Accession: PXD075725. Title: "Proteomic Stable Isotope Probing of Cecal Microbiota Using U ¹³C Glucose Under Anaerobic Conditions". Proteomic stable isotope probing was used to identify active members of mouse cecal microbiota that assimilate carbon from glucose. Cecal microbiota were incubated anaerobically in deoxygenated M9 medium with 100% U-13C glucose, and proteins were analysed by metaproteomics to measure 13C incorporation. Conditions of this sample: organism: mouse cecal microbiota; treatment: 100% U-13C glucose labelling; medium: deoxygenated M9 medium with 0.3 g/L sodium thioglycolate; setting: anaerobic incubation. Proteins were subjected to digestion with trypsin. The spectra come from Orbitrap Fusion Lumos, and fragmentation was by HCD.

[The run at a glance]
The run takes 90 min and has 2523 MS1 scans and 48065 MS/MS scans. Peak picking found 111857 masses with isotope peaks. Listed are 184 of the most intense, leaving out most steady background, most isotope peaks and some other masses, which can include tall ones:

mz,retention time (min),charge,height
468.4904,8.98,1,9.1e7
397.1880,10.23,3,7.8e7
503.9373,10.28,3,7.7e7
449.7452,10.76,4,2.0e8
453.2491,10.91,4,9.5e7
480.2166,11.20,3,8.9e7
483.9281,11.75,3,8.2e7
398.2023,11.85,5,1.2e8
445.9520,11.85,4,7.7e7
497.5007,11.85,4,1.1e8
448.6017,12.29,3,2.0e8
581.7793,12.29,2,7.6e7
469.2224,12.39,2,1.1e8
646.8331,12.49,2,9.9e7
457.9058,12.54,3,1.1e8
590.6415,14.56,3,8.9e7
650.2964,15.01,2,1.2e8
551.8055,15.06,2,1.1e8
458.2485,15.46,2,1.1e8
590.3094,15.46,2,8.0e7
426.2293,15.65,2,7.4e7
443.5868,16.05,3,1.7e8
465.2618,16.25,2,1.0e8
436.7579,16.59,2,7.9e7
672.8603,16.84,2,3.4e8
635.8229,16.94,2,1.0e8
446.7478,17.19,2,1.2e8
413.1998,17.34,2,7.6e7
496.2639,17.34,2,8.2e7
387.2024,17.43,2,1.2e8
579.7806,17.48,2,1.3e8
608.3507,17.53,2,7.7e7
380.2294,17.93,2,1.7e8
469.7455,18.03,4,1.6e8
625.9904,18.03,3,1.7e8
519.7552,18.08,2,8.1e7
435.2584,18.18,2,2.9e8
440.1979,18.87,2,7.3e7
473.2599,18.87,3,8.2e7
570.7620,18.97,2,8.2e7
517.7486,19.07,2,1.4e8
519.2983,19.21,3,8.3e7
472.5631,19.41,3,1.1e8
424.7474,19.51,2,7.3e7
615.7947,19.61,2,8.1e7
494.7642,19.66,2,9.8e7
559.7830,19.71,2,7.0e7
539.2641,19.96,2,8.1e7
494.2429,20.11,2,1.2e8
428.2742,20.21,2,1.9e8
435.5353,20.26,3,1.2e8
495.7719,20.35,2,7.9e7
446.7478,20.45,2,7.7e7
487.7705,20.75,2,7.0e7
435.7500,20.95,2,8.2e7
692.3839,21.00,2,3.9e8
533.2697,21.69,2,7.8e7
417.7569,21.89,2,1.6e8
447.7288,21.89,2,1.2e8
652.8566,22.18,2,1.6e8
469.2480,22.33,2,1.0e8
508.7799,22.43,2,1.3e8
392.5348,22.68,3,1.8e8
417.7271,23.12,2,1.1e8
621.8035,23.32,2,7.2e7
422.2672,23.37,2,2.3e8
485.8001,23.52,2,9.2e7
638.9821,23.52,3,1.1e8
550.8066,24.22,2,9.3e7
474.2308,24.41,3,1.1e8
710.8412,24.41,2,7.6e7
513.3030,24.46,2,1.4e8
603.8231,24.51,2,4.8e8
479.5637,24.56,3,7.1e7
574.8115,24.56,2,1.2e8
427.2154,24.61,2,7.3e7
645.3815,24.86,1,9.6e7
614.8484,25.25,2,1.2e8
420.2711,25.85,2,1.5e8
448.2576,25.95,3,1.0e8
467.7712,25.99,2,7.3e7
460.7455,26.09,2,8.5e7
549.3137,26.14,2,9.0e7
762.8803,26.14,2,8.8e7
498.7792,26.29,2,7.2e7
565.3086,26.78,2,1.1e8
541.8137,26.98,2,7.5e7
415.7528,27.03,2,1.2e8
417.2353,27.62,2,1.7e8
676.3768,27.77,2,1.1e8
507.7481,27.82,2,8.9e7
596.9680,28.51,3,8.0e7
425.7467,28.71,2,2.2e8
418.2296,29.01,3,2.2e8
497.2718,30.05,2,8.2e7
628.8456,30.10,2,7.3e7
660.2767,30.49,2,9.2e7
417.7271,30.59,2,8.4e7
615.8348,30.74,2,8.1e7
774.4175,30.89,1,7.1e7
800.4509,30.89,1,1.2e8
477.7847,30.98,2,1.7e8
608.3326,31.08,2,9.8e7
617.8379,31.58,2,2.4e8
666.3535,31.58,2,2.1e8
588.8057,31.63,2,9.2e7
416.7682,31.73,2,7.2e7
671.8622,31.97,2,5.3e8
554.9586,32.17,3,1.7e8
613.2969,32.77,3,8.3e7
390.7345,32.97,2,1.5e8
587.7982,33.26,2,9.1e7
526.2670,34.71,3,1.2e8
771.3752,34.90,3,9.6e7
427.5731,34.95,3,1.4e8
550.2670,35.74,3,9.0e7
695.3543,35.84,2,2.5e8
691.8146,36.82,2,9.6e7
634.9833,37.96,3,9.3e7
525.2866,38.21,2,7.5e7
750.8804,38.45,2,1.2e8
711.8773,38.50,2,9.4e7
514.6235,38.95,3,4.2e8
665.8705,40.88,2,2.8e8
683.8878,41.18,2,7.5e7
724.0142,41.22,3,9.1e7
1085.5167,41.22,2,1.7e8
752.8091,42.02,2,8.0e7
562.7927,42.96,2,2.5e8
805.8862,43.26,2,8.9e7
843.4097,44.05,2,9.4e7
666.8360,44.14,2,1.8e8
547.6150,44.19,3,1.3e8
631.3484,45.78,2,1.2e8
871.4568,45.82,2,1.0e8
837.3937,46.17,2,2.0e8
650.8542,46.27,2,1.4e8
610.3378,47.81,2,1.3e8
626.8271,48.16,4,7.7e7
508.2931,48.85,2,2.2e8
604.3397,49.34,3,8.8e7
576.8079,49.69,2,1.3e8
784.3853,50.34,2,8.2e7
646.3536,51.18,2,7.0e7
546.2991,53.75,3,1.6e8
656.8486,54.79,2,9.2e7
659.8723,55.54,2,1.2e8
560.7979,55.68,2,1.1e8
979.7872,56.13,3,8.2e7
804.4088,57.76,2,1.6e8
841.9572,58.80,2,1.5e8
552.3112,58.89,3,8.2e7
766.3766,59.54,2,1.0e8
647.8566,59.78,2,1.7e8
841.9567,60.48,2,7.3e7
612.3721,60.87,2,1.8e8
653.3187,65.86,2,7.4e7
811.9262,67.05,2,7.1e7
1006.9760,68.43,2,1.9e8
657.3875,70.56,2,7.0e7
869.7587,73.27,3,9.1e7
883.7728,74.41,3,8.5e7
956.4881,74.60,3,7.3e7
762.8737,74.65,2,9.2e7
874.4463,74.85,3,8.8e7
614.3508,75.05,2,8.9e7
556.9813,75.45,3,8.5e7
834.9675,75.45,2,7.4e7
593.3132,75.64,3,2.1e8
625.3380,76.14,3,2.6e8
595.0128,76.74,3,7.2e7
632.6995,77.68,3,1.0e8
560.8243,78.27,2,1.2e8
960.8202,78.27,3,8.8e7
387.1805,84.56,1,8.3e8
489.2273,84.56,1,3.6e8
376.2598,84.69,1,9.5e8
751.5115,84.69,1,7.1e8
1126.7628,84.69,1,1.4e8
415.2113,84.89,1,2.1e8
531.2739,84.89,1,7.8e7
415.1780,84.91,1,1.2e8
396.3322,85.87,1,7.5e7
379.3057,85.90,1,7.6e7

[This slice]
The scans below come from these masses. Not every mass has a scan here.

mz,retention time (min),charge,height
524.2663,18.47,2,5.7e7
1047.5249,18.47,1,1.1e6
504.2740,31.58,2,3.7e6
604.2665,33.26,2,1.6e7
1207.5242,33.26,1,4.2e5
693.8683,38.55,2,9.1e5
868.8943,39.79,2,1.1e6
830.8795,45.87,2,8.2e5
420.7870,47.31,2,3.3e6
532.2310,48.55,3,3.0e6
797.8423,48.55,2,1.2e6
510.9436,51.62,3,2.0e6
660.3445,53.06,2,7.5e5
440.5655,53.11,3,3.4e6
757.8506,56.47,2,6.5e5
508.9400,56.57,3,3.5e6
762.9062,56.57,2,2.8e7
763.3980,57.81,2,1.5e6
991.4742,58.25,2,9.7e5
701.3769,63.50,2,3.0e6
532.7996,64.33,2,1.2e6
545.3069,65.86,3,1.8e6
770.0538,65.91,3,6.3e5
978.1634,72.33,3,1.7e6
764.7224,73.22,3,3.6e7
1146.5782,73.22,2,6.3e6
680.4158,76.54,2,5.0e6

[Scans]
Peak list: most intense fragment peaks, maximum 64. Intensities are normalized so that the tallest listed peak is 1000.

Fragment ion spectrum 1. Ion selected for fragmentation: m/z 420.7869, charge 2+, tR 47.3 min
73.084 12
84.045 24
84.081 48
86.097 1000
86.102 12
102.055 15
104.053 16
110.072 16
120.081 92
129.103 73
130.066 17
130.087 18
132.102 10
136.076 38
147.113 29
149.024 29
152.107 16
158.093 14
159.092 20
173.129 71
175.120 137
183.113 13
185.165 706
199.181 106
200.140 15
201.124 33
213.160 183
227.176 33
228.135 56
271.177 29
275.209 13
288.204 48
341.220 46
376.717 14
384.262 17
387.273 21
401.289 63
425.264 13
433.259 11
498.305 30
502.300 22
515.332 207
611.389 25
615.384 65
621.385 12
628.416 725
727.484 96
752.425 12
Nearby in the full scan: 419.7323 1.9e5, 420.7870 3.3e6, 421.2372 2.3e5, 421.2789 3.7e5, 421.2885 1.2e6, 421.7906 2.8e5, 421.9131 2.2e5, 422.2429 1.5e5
Likeliest peptide: LVLNLIR
Estimated probability: 0.99
Explained peaks:
175.120	y1
288.204	y2
401.289	y3
515.332	y4
628.416	y5
727.484	y6
213.160	b2
158.093	y1-NH3
271.177	y2-NH3
384.262	y3-NH3
498.305	y4-NH3
611.389	y5-NH3
185.165	a2
199.181	int. LI-CO
200.140	int. LN-CO
227.176	int. LI
228.135	int. LN
341.220	int. LNL
86.097	immonium L/I

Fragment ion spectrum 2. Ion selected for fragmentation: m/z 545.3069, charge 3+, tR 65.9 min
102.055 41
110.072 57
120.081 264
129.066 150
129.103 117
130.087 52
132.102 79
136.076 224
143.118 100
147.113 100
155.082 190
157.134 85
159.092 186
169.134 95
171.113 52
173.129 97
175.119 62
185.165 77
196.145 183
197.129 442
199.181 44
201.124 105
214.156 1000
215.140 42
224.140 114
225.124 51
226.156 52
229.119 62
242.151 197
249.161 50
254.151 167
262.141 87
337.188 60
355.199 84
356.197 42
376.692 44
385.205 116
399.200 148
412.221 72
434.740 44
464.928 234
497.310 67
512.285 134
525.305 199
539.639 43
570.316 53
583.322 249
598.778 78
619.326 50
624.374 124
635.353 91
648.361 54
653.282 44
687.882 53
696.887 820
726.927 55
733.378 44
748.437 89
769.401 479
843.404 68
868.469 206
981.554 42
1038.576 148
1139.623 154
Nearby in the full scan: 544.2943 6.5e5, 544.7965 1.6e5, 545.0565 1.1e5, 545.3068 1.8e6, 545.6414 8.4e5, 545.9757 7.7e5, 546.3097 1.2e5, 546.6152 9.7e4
Likeliest peptide: unidentified

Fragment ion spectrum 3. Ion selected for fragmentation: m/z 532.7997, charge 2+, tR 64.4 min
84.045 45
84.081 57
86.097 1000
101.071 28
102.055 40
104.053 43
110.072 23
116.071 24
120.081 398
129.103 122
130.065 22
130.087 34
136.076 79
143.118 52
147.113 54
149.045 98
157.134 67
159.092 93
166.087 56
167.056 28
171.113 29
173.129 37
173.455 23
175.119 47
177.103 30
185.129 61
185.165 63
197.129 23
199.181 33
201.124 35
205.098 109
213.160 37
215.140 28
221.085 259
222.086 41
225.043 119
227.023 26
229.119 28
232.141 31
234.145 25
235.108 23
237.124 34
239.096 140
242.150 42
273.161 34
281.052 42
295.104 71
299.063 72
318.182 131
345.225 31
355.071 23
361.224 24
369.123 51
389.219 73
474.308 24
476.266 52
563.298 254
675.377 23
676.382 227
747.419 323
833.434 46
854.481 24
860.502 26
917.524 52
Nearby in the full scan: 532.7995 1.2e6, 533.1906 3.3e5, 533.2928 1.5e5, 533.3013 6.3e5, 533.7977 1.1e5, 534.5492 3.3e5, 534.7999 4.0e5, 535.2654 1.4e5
Likeliest peptide: FGIALSMLGR
Estimated probability: 0.99
Explained peaks:
175.119	y1
232.141	y2
345.225	y3
476.266	y4
563.298	y5
676.382	y6
747.419	y7
860.502	y8
917.524	y9
205.098	b2
318.182	b3
389.219	b4
177.103	a2
361.224	a4
143.118	int. GI-CO
157.134	int. IA-CO
171.113	int. GI
173.129	int. LS-CO
185.129	int. IA
201.124	int. LS
242.150	int. GIA
86.097	immonium L/I
104.053	immonium M
120.081	immonium F

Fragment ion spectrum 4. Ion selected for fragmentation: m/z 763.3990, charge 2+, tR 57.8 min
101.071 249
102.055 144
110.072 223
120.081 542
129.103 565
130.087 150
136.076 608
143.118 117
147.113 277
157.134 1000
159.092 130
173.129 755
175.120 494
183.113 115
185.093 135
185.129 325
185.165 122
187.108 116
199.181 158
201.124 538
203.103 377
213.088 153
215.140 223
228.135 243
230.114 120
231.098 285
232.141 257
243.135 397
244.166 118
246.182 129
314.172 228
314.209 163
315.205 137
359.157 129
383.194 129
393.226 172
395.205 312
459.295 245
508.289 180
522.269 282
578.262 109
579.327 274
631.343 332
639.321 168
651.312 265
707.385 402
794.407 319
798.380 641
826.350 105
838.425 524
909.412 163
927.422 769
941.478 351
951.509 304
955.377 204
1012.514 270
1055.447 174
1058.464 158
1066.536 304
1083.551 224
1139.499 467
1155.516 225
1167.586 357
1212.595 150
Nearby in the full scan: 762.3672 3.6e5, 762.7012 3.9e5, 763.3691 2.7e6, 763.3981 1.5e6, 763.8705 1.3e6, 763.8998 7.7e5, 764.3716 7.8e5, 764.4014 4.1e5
Likeliest peptide: SIIEAAFYGN[Deamidated]NVVK
Estimated probability: 0.95
Explained peaks:
147.113	y1
246.182	y2
459.295	y4
631.343	y6
794.407	y7
941.478	y8
1012.514	y9
1083.551	y10
1212.595	y11
201.124	b2
314.209	b3
129.103	y1-H2O
130.087	y1-NH3
183.113	b2-H2O
173.129	a2
314.172	int. IEA
102.055	immonium E
120.081	immonium F
136.076	immonium Y

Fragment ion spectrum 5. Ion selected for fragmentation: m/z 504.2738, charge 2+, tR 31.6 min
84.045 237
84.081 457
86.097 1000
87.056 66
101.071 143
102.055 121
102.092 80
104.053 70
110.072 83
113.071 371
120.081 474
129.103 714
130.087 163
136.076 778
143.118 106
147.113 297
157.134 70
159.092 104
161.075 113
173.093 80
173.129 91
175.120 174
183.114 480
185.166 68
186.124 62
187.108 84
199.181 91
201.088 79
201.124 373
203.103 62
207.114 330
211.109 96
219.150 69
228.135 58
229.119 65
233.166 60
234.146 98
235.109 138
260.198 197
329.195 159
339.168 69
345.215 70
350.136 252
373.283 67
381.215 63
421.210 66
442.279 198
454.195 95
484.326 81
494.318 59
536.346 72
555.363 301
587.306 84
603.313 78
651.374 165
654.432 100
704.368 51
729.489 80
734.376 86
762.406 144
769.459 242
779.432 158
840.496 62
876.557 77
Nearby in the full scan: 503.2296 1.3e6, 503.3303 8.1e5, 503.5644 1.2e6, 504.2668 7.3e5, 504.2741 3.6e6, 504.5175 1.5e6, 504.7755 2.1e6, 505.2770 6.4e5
Likeliest peptide: EVQDYILK
Estimated probability: 0.95
Explained peaks:
147.113	y1
260.198	y2
373.283	y3
536.346	y4
651.374	y5
779.432	y6
229.119	b2
129.103	y1-H2O
130.087	y1-NH3
762.406	y6-NH3
381.215	y6-H2O²⁺
211.109	b2-H2O
339.168	b3-H2O
454.195	b4-H2O
102.055	a1
201.124	a2
84.045	immonium E-H2O
84.081	immonium K-NH3
86.097	immonium L/I
101.071	immonium Q
136.076	immonium Y

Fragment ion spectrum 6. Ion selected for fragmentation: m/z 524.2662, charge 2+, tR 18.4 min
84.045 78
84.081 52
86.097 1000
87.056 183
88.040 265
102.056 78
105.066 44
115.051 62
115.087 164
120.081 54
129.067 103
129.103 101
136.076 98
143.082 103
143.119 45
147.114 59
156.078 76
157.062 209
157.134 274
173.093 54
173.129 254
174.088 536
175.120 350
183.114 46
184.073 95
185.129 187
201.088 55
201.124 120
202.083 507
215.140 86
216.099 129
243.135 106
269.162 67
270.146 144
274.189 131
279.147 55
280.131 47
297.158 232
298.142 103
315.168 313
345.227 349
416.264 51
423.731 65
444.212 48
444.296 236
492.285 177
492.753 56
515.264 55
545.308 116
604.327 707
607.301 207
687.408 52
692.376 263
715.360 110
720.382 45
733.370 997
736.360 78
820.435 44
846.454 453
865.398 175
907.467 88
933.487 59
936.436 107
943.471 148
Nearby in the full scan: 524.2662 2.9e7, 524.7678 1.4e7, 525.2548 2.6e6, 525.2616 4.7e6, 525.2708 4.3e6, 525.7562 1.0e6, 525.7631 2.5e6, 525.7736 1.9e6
Likeliest peptide: NSLEC[Carbamidomethyl]VAVR
Estimated probability: 0.99
Explained peaks:
175.120	y1
274.189	y2
345.227	y3
444.296	y4
604.327	y5
733.370	y6
846.454	y7
423.731	y7²⁺
933.487	y8
202.083	b2
315.168	b3
444.212	b4
715.360	y6-H2O
184.073	b2-H2O
297.158	b3-H2O
298.142	b3-NH3
87.056	a1
174.088	a2
515.264	precursor-H2O²⁺
173.129	int. SL-CO
183.114	int. SL-H2O
201.124	int. SL
215.140	int. LE-CO
243.135	int. LE
84.045	immonium E-H2O
86.097	immonium L/I
102.056	immonium E

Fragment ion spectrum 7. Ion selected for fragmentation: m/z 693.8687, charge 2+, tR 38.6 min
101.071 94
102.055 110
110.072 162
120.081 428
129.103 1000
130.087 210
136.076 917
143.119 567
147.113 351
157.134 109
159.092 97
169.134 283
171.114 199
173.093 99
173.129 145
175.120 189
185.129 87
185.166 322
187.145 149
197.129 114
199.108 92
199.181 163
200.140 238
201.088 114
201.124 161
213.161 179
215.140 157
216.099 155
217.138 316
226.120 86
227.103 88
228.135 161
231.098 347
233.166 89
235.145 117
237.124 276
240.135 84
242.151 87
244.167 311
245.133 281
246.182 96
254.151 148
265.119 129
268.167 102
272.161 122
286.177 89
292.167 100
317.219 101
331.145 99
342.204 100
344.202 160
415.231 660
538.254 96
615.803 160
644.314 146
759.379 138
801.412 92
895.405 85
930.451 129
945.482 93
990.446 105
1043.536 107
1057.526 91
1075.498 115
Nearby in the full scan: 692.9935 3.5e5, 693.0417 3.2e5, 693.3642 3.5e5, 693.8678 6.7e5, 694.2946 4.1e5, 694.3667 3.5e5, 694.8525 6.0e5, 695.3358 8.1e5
Likeliest peptide: LMVIEEASVPGNK
Estimated probability: 0.99
Explained peaks:
147.113	y1
415.231	y4
801.412	y8
930.451	y9
1043.536	y10
245.133	b2
344.202	b3
129.103	y1-H2O
130.087	y1-NH3
292.167	y6-H2O²⁺
217.138	a2
102.055	immonium E

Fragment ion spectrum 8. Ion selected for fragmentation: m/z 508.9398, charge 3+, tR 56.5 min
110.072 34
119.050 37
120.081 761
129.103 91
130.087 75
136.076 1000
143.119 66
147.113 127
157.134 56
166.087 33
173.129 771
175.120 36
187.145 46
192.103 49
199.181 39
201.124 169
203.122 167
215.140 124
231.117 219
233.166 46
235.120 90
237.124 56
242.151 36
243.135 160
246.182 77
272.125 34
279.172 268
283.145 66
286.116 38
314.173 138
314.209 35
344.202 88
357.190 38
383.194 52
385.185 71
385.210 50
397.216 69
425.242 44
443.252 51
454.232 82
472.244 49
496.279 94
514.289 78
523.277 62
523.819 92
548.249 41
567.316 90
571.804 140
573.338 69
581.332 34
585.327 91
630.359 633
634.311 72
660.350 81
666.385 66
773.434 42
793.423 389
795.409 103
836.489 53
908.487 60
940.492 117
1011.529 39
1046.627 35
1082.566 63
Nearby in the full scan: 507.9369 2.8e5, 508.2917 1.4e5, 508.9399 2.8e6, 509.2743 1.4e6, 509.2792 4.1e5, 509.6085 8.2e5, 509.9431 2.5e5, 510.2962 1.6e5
Relative to scan 4, the neutral mass is about 0.99 Da lighter. Shared peaks include scan 4's b2, b3, y1 and y2. Moved by the same mass: scan 4's y6 to 630.359, y7 to 793.423, y8 to 940.492, y9 to 1011.529, y10 to 1082.566.
Likeliest peptide: SIIEAAFYGNNVVK
Estimated probability: 0.99
Explained peaks:
147.113	y1
246.182	y2
173.129	y3²⁺
573.338	y5
630.359	y6
793.423	y7
397.216	y7²⁺
940.492	y8
1011.529	y9
1082.566	y10
201.124	b2
314.209	b3
443.252	b4
514.289	b5
585.327	b6
129.103	y1-H2O
130.087	y1-NH3
425.242	b4-H2O
496.279	b5-H2O
567.316	b6-H2O
215.140	int. IE-CO
243.135	int. IE
272.125	int. EAA
286.116	int. GNN
314.173	int. IEA
385.185	int. GNNV
385.210	int. IEAA
120.081	immonium F
136.076	immonium Y

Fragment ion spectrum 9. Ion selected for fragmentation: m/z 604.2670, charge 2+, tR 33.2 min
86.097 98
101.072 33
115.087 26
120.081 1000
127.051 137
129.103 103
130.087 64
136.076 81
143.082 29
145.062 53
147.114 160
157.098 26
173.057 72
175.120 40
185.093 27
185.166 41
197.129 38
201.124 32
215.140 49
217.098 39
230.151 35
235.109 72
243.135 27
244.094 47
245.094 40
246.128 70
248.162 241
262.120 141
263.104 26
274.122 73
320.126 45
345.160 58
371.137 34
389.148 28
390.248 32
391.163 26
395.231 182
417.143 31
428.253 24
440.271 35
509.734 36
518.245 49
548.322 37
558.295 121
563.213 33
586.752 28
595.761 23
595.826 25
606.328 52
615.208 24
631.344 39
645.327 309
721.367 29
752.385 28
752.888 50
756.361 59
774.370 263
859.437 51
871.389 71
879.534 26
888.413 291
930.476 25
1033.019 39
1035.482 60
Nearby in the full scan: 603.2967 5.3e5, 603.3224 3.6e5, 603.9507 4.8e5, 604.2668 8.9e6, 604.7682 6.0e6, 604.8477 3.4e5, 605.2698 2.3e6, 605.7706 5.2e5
Likeliest peptide: GDFNESYFTK
Estimated probability: 0.99
Explained peaks:
147.114	y1
248.162	y2
395.231	y3
558.295	y4
645.327	y5
774.370	y6
888.413	y7
1035.482	y8
518.245	y8²⁺
173.057	b2
320.126	b3
563.213	b5
129.103	y1-H2O
130.087	y1-NH3
230.151	y2-H2O
756.361	y6-H2O
871.389	y7-NH3
509.734	y8-NH3²⁺
417.143	b4-NH3
145.062	a2
595.761	precursor-NH3²⁺
235.109	int. DF-CO
244.094	int. NE
262.120	int. FN
263.104	int. DF
391.163	int. FNE
120.081	immonium F
136.076	immonium Y

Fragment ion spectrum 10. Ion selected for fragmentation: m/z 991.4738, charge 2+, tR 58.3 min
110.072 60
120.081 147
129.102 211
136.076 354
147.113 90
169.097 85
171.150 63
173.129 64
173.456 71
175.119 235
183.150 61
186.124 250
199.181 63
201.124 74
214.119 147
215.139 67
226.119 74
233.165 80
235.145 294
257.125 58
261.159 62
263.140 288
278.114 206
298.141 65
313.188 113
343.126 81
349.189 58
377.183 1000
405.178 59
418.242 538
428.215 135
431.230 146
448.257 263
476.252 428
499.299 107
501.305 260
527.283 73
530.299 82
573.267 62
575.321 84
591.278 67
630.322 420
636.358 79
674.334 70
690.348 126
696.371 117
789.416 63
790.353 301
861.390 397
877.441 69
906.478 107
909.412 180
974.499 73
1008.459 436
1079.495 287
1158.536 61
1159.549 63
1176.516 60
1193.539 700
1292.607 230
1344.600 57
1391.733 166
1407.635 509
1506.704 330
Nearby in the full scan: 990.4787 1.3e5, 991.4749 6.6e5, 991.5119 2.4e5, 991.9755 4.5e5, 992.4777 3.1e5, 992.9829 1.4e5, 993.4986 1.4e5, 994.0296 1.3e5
Likeliest peptide: VYNVVDVNAFAC[Carbamidomethyl]PDGSVR
Estimated probability: 0.99
Explained peaks:
175.119	y1
418.242	y4
630.322	y6
790.353	y7
861.390	y8
1008.459	y9
1079.495	y10
1193.539	y11
1292.607	y12
1407.635	y13
1506.704	y14
263.140	b2
377.183	b3
476.252	b4
575.321	b5
690.348	b6
789.416	b7
974.499	b9
1176.516	y11-NH3
235.145	a2
349.189	a3
448.257	a4
186.124	int. NV-CO
214.119	int. NV
278.114	int. YN
313.188	int. NVV
428.215	int. NVVD
120.081	immonium F
136.076	immonium Y

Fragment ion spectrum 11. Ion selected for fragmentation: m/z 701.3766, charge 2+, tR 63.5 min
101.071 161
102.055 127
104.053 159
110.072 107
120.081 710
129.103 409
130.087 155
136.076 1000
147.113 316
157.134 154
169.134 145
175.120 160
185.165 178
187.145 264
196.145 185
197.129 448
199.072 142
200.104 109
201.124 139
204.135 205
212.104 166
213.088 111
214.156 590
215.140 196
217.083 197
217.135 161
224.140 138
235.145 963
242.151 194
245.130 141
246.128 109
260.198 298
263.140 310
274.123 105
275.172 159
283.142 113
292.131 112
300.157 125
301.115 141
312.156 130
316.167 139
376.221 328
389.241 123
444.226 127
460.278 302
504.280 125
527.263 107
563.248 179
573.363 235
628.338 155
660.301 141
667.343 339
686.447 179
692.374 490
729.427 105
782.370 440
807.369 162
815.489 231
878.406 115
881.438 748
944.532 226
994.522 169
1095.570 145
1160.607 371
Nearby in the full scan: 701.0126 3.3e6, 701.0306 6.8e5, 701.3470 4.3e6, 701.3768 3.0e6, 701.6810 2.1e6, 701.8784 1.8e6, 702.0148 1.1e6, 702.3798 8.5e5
Likeliest peptide: QLSEEELLAELK
Estimated probability: 0.99
Explained peaks:
147.113	y1
260.198	y2
389.241	y3
460.278	y4
573.363	y5
686.447	y6
815.489	y7
944.532	y8
1160.607	y10
242.151	b2
129.103	y1-H2O
130.087	y1-NH3
224.140	b2-H2O
312.156	b3-NH3
101.071	a1
214.156	a2
692.374	precursor-H2O²⁺
102.055	immonium E

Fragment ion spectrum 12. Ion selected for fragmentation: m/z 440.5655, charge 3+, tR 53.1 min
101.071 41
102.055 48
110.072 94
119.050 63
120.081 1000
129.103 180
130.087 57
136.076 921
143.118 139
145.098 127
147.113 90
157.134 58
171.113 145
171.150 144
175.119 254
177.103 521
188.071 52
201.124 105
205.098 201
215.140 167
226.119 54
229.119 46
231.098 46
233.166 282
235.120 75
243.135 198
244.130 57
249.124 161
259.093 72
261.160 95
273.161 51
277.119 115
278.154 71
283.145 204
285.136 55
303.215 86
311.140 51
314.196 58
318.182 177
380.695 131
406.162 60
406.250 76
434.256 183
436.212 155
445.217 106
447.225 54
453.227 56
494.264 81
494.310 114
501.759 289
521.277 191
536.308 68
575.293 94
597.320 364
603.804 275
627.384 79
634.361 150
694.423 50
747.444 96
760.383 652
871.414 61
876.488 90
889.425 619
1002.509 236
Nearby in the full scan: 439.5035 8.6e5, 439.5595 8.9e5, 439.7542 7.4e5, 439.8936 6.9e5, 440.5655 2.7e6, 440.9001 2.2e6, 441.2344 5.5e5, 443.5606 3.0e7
Likeliest peptide: LGFLEYYMKR
Estimated probability: 0.99
Explained peaks:
175.119	y1
303.215	y2
434.256	y3
597.320	y4
760.383	y5
380.695	y5²⁺
889.425	y6
445.217	y6²⁺
1002.509	y7
501.759	y7²⁺
575.293	y8²⁺
603.804	y9²⁺
171.113	b2
318.182	b3
871.414	y6-H2O
436.212	y6-H2O²⁺
143.118	a2
177.103	int. GF-CO
205.098	int. GF
215.140	int. LE-CO
233.166	int. FL-CO
243.135	int. LE
261.160	int. FL
447.225	int. GFLE
102.055	immonium E
120.081	immonium F
136.076	immonium Y
Further peaks fit a co-eluting peptide: YFEELIDKMK (3+, m/z 439.22): y1 147.113, y2 278.154, b2 311.140, y3 406.250, y4 521.277, y5 634.361, y6 747.444, y7 876.488

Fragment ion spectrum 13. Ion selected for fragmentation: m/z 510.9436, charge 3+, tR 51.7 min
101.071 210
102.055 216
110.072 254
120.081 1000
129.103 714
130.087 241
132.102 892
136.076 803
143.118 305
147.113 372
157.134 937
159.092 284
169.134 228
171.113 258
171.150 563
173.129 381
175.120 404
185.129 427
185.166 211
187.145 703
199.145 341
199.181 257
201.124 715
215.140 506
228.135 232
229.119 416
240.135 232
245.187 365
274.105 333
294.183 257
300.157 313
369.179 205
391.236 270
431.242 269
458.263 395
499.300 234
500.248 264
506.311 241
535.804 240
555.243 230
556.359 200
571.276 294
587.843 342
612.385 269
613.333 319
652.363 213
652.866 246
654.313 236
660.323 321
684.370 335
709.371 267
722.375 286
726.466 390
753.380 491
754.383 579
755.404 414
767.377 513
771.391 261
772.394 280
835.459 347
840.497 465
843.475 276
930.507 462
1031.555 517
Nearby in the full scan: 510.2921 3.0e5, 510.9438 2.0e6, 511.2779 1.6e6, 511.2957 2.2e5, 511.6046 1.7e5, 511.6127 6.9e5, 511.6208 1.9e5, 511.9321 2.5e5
Likeliest peptide: IGDTLTSGELLHFK
Estimated probability: 0.99
Explained peaks:
147.113	y1
294.183	y2
431.242	y3
843.475	y7
930.507	y8
1031.555	y9
709.371	y13²⁺
171.113	b2
129.103	y1-H2O
130.087	y1-NH3
369.179	b4-H2O
143.118	a2
102.055	immonium E
110.072	immonium H
120.081	immonium F

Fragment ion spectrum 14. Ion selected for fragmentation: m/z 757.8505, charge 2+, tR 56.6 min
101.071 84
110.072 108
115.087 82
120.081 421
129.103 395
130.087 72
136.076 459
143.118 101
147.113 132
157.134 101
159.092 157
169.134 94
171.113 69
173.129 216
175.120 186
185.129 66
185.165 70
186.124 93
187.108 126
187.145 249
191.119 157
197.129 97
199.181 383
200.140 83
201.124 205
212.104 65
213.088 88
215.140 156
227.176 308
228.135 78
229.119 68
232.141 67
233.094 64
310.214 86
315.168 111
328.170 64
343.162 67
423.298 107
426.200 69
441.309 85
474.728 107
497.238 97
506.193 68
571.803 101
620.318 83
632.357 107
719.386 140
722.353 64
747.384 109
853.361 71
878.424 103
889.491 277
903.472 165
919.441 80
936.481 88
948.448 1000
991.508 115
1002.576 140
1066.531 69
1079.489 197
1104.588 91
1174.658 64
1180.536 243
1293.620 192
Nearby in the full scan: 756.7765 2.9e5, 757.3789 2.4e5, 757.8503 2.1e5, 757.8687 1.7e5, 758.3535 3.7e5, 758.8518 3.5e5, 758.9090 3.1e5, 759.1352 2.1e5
Likeliest peptide: AFDDYGVDGVMIGR
Estimated probability: 0.90
Explained peaks:
175.120	y1
232.141	y2
632.357	y6
747.384	y7
903.472	y9
1066.531	y10
191.119	a2
120.081	immonium F
136.076	immonium Y

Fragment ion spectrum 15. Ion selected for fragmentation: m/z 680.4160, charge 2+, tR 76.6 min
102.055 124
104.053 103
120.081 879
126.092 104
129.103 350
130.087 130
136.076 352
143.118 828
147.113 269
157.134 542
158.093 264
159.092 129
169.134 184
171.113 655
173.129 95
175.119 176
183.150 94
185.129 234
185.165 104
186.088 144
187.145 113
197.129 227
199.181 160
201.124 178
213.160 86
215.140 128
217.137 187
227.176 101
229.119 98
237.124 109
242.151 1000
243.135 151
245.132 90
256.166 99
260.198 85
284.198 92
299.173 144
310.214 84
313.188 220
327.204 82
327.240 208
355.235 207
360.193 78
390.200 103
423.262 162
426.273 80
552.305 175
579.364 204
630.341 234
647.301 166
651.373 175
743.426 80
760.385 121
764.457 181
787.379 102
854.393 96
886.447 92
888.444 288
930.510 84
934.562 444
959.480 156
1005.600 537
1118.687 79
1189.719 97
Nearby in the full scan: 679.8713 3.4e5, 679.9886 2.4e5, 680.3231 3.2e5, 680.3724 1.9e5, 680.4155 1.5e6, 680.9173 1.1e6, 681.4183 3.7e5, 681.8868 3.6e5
Likeliest peptide: AVAIAGILVEYIK
Estimated probability: 0.99
Explained peaks:
147.113	y1
260.198	y2
423.262	y3
552.305	y4
651.373	y5
764.457	y6
934.562	y8
1005.600	y9
1118.687	y10
1189.719	y11
171.113	b2
242.151	b3
355.235	b4
426.273	b5
129.103	y1-H2O
130.087	y1-NH3
143.118	a2
327.240	a4
157.134	int. AI-CO
185.129	int. AI
185.165	int. LV-CO
199.181	int. IL-CO
201.124	int. VE-CO
213.160	int. LV
227.176	int. IL
229.119	int. VE
256.166	int. AIA
284.198	int. VAI
313.188	int. AIAG
102.055	immonium E
136.076	immonium Y

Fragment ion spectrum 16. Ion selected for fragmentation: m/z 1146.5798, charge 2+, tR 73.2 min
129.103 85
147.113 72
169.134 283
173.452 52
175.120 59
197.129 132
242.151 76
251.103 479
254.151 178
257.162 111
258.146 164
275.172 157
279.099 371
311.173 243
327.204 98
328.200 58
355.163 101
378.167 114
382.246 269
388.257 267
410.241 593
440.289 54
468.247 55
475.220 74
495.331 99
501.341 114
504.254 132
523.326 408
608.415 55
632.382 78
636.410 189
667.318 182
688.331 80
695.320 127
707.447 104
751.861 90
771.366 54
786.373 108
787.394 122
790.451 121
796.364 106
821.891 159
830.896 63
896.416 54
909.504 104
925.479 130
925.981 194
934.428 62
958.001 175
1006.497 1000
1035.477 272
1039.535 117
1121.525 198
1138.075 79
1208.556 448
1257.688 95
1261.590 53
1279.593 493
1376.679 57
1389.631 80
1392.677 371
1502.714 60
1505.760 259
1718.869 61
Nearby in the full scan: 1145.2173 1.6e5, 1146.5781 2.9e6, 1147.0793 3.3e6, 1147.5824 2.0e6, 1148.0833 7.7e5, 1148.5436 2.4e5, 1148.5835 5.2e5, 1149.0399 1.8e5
Likeliest peptide: VDIDGRDYTPQEISAMILQK
Estimated probability: 0.99
Explained peaks:
147.113	y1
275.172	y2
388.257	y3
501.341	y4
632.382	y5
790.451	y7
1257.688	y11
925.479	y16²⁺
1039.535	y18²⁺
771.366	b7
934.428	b8
1035.477	b9
1389.631	b12
695.320	b12²⁺
1502.714	b13
751.861	b13²⁺
830.896	b15²⁺
896.416	b16²⁺
129.103	y1-H2O
257.162	y2-H2O
258.146	y2-NH3
786.373	b14-H2O²⁺
821.891	b15-H2O²⁺
1138.075	precursor-NH3²⁺
355.163	int. PQE
468.247	int. PQEI
925.981	y16²⁺ iso1

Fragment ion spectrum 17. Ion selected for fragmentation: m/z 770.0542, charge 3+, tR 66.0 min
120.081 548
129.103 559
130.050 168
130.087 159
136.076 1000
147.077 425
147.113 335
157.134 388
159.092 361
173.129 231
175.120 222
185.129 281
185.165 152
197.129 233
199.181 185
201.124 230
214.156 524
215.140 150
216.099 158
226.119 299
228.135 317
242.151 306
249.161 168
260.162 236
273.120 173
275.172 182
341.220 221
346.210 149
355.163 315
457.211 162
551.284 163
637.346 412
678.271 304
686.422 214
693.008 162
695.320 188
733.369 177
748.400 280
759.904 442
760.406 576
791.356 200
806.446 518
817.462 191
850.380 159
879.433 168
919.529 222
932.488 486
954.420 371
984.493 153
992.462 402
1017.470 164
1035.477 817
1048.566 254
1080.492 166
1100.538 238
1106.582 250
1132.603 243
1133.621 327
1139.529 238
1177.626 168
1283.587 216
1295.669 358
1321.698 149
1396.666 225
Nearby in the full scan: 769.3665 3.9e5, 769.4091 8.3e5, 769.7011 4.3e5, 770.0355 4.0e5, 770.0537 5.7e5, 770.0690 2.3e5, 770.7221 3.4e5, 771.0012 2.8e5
Compared with scan 16, the neutral mass is about 16.00 Da heavier. Shared peaks include scan 16's b9, b12²⁺, y1 and y2. Moved by the same mass: that scan's y7 to 806.446.
Likeliest peptide: VDIDGRDYTPQEISAM[Oxidation]ILQK
Estimated probability: 0.90
Explained peaks:
147.113	y1
275.172	y2
806.446	y7
919.529	y8
1048.566	y9
637.346	y11²⁺
1035.477	b9
695.320	b12²⁺
129.103	y1-H2O
130.087	y1-NH3
1017.470	b9-H2O
355.163	int. PQE
136.076	immonium Y
Further peaks fit a co-eluting peptide: QIYSLDMGALVAGAK (2+, m/z 768.91): b2 242.151, y4 346.210, y8 686.422, y9 817.462, y10 932.488, y12 1132.603, y13 1295.669

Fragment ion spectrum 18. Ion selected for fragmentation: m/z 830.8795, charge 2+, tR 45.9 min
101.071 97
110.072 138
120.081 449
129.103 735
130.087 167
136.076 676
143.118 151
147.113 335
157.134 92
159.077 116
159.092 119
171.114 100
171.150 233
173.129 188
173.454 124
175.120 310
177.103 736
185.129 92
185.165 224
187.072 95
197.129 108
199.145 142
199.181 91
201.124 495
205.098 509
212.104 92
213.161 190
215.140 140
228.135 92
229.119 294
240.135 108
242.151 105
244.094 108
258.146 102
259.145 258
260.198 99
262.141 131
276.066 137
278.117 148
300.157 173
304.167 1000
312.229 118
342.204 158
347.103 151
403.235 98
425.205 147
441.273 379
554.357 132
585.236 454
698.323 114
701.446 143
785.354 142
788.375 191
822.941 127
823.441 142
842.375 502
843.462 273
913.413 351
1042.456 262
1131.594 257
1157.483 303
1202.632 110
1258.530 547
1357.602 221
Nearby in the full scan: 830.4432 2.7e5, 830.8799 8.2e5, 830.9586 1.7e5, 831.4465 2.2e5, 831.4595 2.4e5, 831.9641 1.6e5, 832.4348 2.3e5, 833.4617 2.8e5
Likeliest peptide: GFVVTDEAGSIC[Carbamidomethyl]YDK
Estimated probability: 0.99
Explained peaks:
147.113	y1
262.141	y2
425.205	y3
585.236	y4
698.323	y5
785.354	y6
842.375	y7
913.413	y8
1042.456	y9
1157.483	y10
1258.530	y11
1357.602	y12
205.098	b2
304.167	b3
403.235	b4
129.103	y1-H2O
130.087	y1-NH3
177.103	a2
171.150	int. VV-CO
173.129	int. VT-CO
199.145	int. VV
201.124	int. VT
240.135	int. GSI-H2O
258.146	int. GSI
120.081	immonium F
136.076	immonium Y

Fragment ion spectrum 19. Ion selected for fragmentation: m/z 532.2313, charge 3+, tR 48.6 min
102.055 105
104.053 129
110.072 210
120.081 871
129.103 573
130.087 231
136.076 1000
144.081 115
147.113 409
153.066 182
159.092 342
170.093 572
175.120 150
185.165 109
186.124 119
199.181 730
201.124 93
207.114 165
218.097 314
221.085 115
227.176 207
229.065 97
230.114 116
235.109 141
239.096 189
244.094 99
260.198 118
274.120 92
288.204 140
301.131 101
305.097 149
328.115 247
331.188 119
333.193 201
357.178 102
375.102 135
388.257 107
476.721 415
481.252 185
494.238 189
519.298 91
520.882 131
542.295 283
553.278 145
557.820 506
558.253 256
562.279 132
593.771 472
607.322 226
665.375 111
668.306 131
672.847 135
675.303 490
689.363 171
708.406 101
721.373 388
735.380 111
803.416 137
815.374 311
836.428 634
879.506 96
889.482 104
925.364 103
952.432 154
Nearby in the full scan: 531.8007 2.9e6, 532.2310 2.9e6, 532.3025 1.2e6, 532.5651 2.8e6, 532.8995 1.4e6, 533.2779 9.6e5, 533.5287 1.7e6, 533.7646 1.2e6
Likeliest peptide: NMYAYHFDGYWK
Estimated probability: 0.99
Explained peaks:
147.113	y1
333.193	y2
553.278	y4
668.306	y5
815.374	y6
952.432	y7
476.721	y7²⁺
558.253	y8²⁺
593.771	y9²⁺
675.303	y10²⁺
129.103	y1-H2O
130.087	y1-NH3
229.065	b2-NH3
218.097	a2
207.114	int. YA-CO
235.109	int. YA
301.131	int. YH
104.053	immonium M
110.072	immonium H
120.081	immonium F
136.076	immonium Y
159.092	immonium W
Further peaks fit a co-eluting peptide: LITQLFGDR (2+, m/z 531.80): y1 175.120, b2 227.176, y4 494.238, y5 607.322, y6 735.380, y7 836.428

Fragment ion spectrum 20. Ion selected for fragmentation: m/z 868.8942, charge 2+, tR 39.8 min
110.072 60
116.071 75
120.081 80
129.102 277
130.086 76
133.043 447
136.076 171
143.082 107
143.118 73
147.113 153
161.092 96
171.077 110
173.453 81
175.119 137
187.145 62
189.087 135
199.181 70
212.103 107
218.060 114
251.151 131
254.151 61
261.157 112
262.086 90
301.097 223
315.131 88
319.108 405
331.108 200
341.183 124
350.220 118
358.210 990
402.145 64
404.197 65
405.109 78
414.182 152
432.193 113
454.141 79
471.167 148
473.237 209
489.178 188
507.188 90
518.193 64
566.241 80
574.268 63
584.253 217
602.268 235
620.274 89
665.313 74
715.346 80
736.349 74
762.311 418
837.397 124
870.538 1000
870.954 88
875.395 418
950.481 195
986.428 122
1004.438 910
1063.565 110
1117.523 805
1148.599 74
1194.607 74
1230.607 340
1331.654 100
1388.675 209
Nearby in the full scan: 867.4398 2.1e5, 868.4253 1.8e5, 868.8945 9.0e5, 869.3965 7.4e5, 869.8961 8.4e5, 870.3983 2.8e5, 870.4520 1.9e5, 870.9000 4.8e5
Likeliest peptide: STC[Carbamidomethyl]GTLIELC[Carbamidomethyl]EDPNK
Estimated probability: 0.99
Explained peaks:
147.113	y1
261.157	y2
358.210	y3
473.237	y4
762.311	y6
875.395	y7
1004.438	y8
1117.523	y9
1230.607	y10
1331.654	y11
1388.675	y12
189.087	b2
507.188	b5
620.274	b6
129.102	y1-H2O
130.086	y1-NH3
341.183	y3-NH3
986.428	y8-H2O
171.077	b2-H2O
331.108	b3-H2O
489.178	b5-H2O
715.346	b7-H2O
161.092	a2
212.103	int. PN
218.060	int. C[Carbamidomethyl]G
262.086	int. TC[Carbamidomethyl]
301.097	int. TC[Carbamidomethyl]G-H2O
319.108	int. TC[Carbamidomethyl]G
405.109	int. C[Carbamidomethyl]ED
432.193	int. C[Carbamidomethyl]GTL
518.193	int. LC[Carbamidomethyl]ED
133.043	immonium C(cam)

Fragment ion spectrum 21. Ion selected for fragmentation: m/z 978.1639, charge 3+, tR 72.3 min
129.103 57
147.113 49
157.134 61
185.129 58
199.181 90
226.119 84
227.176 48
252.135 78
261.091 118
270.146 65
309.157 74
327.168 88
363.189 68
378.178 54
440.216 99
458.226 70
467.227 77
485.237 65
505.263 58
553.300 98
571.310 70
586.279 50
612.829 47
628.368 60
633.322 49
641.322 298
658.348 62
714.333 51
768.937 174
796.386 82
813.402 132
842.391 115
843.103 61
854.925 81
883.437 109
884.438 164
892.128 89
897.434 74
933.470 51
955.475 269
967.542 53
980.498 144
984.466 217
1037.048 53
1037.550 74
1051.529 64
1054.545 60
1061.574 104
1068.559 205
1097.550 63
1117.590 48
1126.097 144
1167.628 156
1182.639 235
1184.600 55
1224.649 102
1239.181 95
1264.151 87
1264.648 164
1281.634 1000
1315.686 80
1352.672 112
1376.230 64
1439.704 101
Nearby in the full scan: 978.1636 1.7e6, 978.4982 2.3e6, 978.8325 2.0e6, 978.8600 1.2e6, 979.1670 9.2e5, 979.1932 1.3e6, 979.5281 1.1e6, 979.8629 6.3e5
Likeliest peptide: unidentified

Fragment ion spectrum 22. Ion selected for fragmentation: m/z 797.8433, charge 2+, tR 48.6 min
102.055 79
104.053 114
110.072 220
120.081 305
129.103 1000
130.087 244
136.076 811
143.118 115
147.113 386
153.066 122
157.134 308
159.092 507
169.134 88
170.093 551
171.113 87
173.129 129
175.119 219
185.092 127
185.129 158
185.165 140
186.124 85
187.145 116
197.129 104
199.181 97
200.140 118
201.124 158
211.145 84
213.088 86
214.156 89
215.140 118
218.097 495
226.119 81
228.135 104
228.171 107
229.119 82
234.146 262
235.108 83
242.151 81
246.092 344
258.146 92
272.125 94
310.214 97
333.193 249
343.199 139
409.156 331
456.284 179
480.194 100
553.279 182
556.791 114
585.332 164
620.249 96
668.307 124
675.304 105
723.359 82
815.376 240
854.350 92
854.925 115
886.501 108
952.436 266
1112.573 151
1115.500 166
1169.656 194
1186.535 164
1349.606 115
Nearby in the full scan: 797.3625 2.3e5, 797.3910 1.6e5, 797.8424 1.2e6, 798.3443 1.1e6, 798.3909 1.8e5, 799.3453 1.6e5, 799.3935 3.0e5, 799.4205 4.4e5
The same neutral mass as scan 19, in a different charge state and at about the same time. Shared peaks include that scan's y1, y2, y4, y5, y6, y7 and y10²⁺.
Likeliest peptide: NMYAYHFDGYWK
Estimated probability: 0.99
Explained peaks:
147.113	y1
333.193	y2
553.279	y4
668.307	y5
815.376	y6
952.436	y7
1115.500	y8
1186.535	y9
1349.606	y10
675.304	y10²⁺
246.092	b2
409.156	b3
480.194	b4
129.103	y1-H2O
130.087	y1-NH3
218.097	a2
235.108	int. YA
104.053	immonium M
110.072	immonium H
120.081	immonium F
136.076	immonium Y
159.092	immonium W

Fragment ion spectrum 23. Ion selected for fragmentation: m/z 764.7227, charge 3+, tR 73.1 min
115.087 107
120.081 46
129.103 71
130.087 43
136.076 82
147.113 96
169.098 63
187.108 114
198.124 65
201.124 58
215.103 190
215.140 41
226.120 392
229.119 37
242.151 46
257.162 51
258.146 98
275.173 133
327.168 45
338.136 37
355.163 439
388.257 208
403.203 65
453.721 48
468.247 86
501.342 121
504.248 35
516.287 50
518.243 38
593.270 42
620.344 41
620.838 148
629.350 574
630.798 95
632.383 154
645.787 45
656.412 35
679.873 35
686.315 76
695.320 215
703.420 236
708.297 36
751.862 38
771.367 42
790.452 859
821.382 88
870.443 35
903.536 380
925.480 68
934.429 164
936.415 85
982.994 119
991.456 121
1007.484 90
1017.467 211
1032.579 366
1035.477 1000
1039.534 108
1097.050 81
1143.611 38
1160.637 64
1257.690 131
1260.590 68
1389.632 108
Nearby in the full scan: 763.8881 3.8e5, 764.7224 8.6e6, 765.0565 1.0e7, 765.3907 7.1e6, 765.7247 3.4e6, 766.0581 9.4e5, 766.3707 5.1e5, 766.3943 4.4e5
The same neutral mass as scan 16, in a different charge state and at about the same time. Recurring here: that scan's y2, y3, y4, y5, y7, y11, y16²⁺ and y18²⁺.
Likeliest peptide: VDIDGRDYTPQEISAMILQK
Estimated probability: 0.99
Explained peaks:
147.113	y1
275.173	y2
388.257	y3
501.342	y4
632.383	y5
703.420	y6
790.452	y7
903.536	y8
1032.579	y9
1160.637	y10
1257.690	y11
629.350	y11²⁺
679.873	y12²⁺
925.480	y16²⁺
982.994	y17²⁺
1039.534	y18²⁺
1097.050	y19²⁺
215.103	b2
771.367	b7
934.429	b8
1035.477	b9
518.243	b9²⁺
1260.590	b11
630.798	b11²⁺
1389.632	b12
695.320	b12²⁺
751.862	b13²⁺
129.103	y1-H2O
130.087	y1-NH3
257.162	y2-H2O
258.146	y2-NH3
1143.611	y10-NH3
620.344	y11-H2O²⁺
620.838	y11-NH3²⁺
1017.467	b9-H2O
686.315	b12-H2O²⁺
187.108	a2
1007.484	a9
198.124	int. PQ-CO
201.124	int. IS
226.120	int. PQ
229.119	int. DI
242.151	int. LQ
327.168	int. TPQ
355.163	int. PQE
403.203	int. ISAM
468.247	int. PQEI
136.076	immonium Y

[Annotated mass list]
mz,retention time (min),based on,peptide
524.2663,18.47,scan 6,NSLEC[Carbamidomethyl]VAVR
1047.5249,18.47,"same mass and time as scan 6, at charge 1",NSLEC[Carbamidomethyl]VAVR
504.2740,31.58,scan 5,EVQDYILK
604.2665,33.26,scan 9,GDFNESYFTK
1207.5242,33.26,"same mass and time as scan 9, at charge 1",GDFNESYFTK
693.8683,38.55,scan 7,LMVIEEASVPGNK
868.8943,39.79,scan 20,STC[Carbamidomethyl]GTLIELC[Carbamidomethyl]EDPNK
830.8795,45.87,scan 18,GFVVTDEAGSIC[Carbamidomethyl]YDK
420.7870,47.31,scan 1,LVLNLIR
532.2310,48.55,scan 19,NMYAYHFDGYWK
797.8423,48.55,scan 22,NMYAYHFDGYWK
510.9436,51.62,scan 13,IGDTLTSGELLHFK
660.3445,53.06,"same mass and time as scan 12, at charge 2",LGFLEYYMKR
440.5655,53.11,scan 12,LGFLEYYMKR
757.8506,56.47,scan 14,AFDDYGVDGVMIGR
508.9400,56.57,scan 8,SIIEAAFYGNNVVK
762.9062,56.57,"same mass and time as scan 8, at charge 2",SIIEAAFYGNNVVK
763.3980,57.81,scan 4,SIIEAAFYGN[Deamidated]NVVK
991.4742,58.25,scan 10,VYNVVDVNAFAC[Carbamidomethyl]PDGSVR
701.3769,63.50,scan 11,QLSEEELLAELK
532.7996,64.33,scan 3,FGIALSMLGR
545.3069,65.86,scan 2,unknown
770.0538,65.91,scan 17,VDIDGRDYTPQEISAM[Oxidation]ILQK
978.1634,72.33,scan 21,unknown
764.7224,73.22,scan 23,VDIDGRDYTPQEISAMILQK
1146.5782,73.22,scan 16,VDIDGRDYTPQEISAMILQK
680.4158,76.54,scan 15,AVAIAGILVEYIK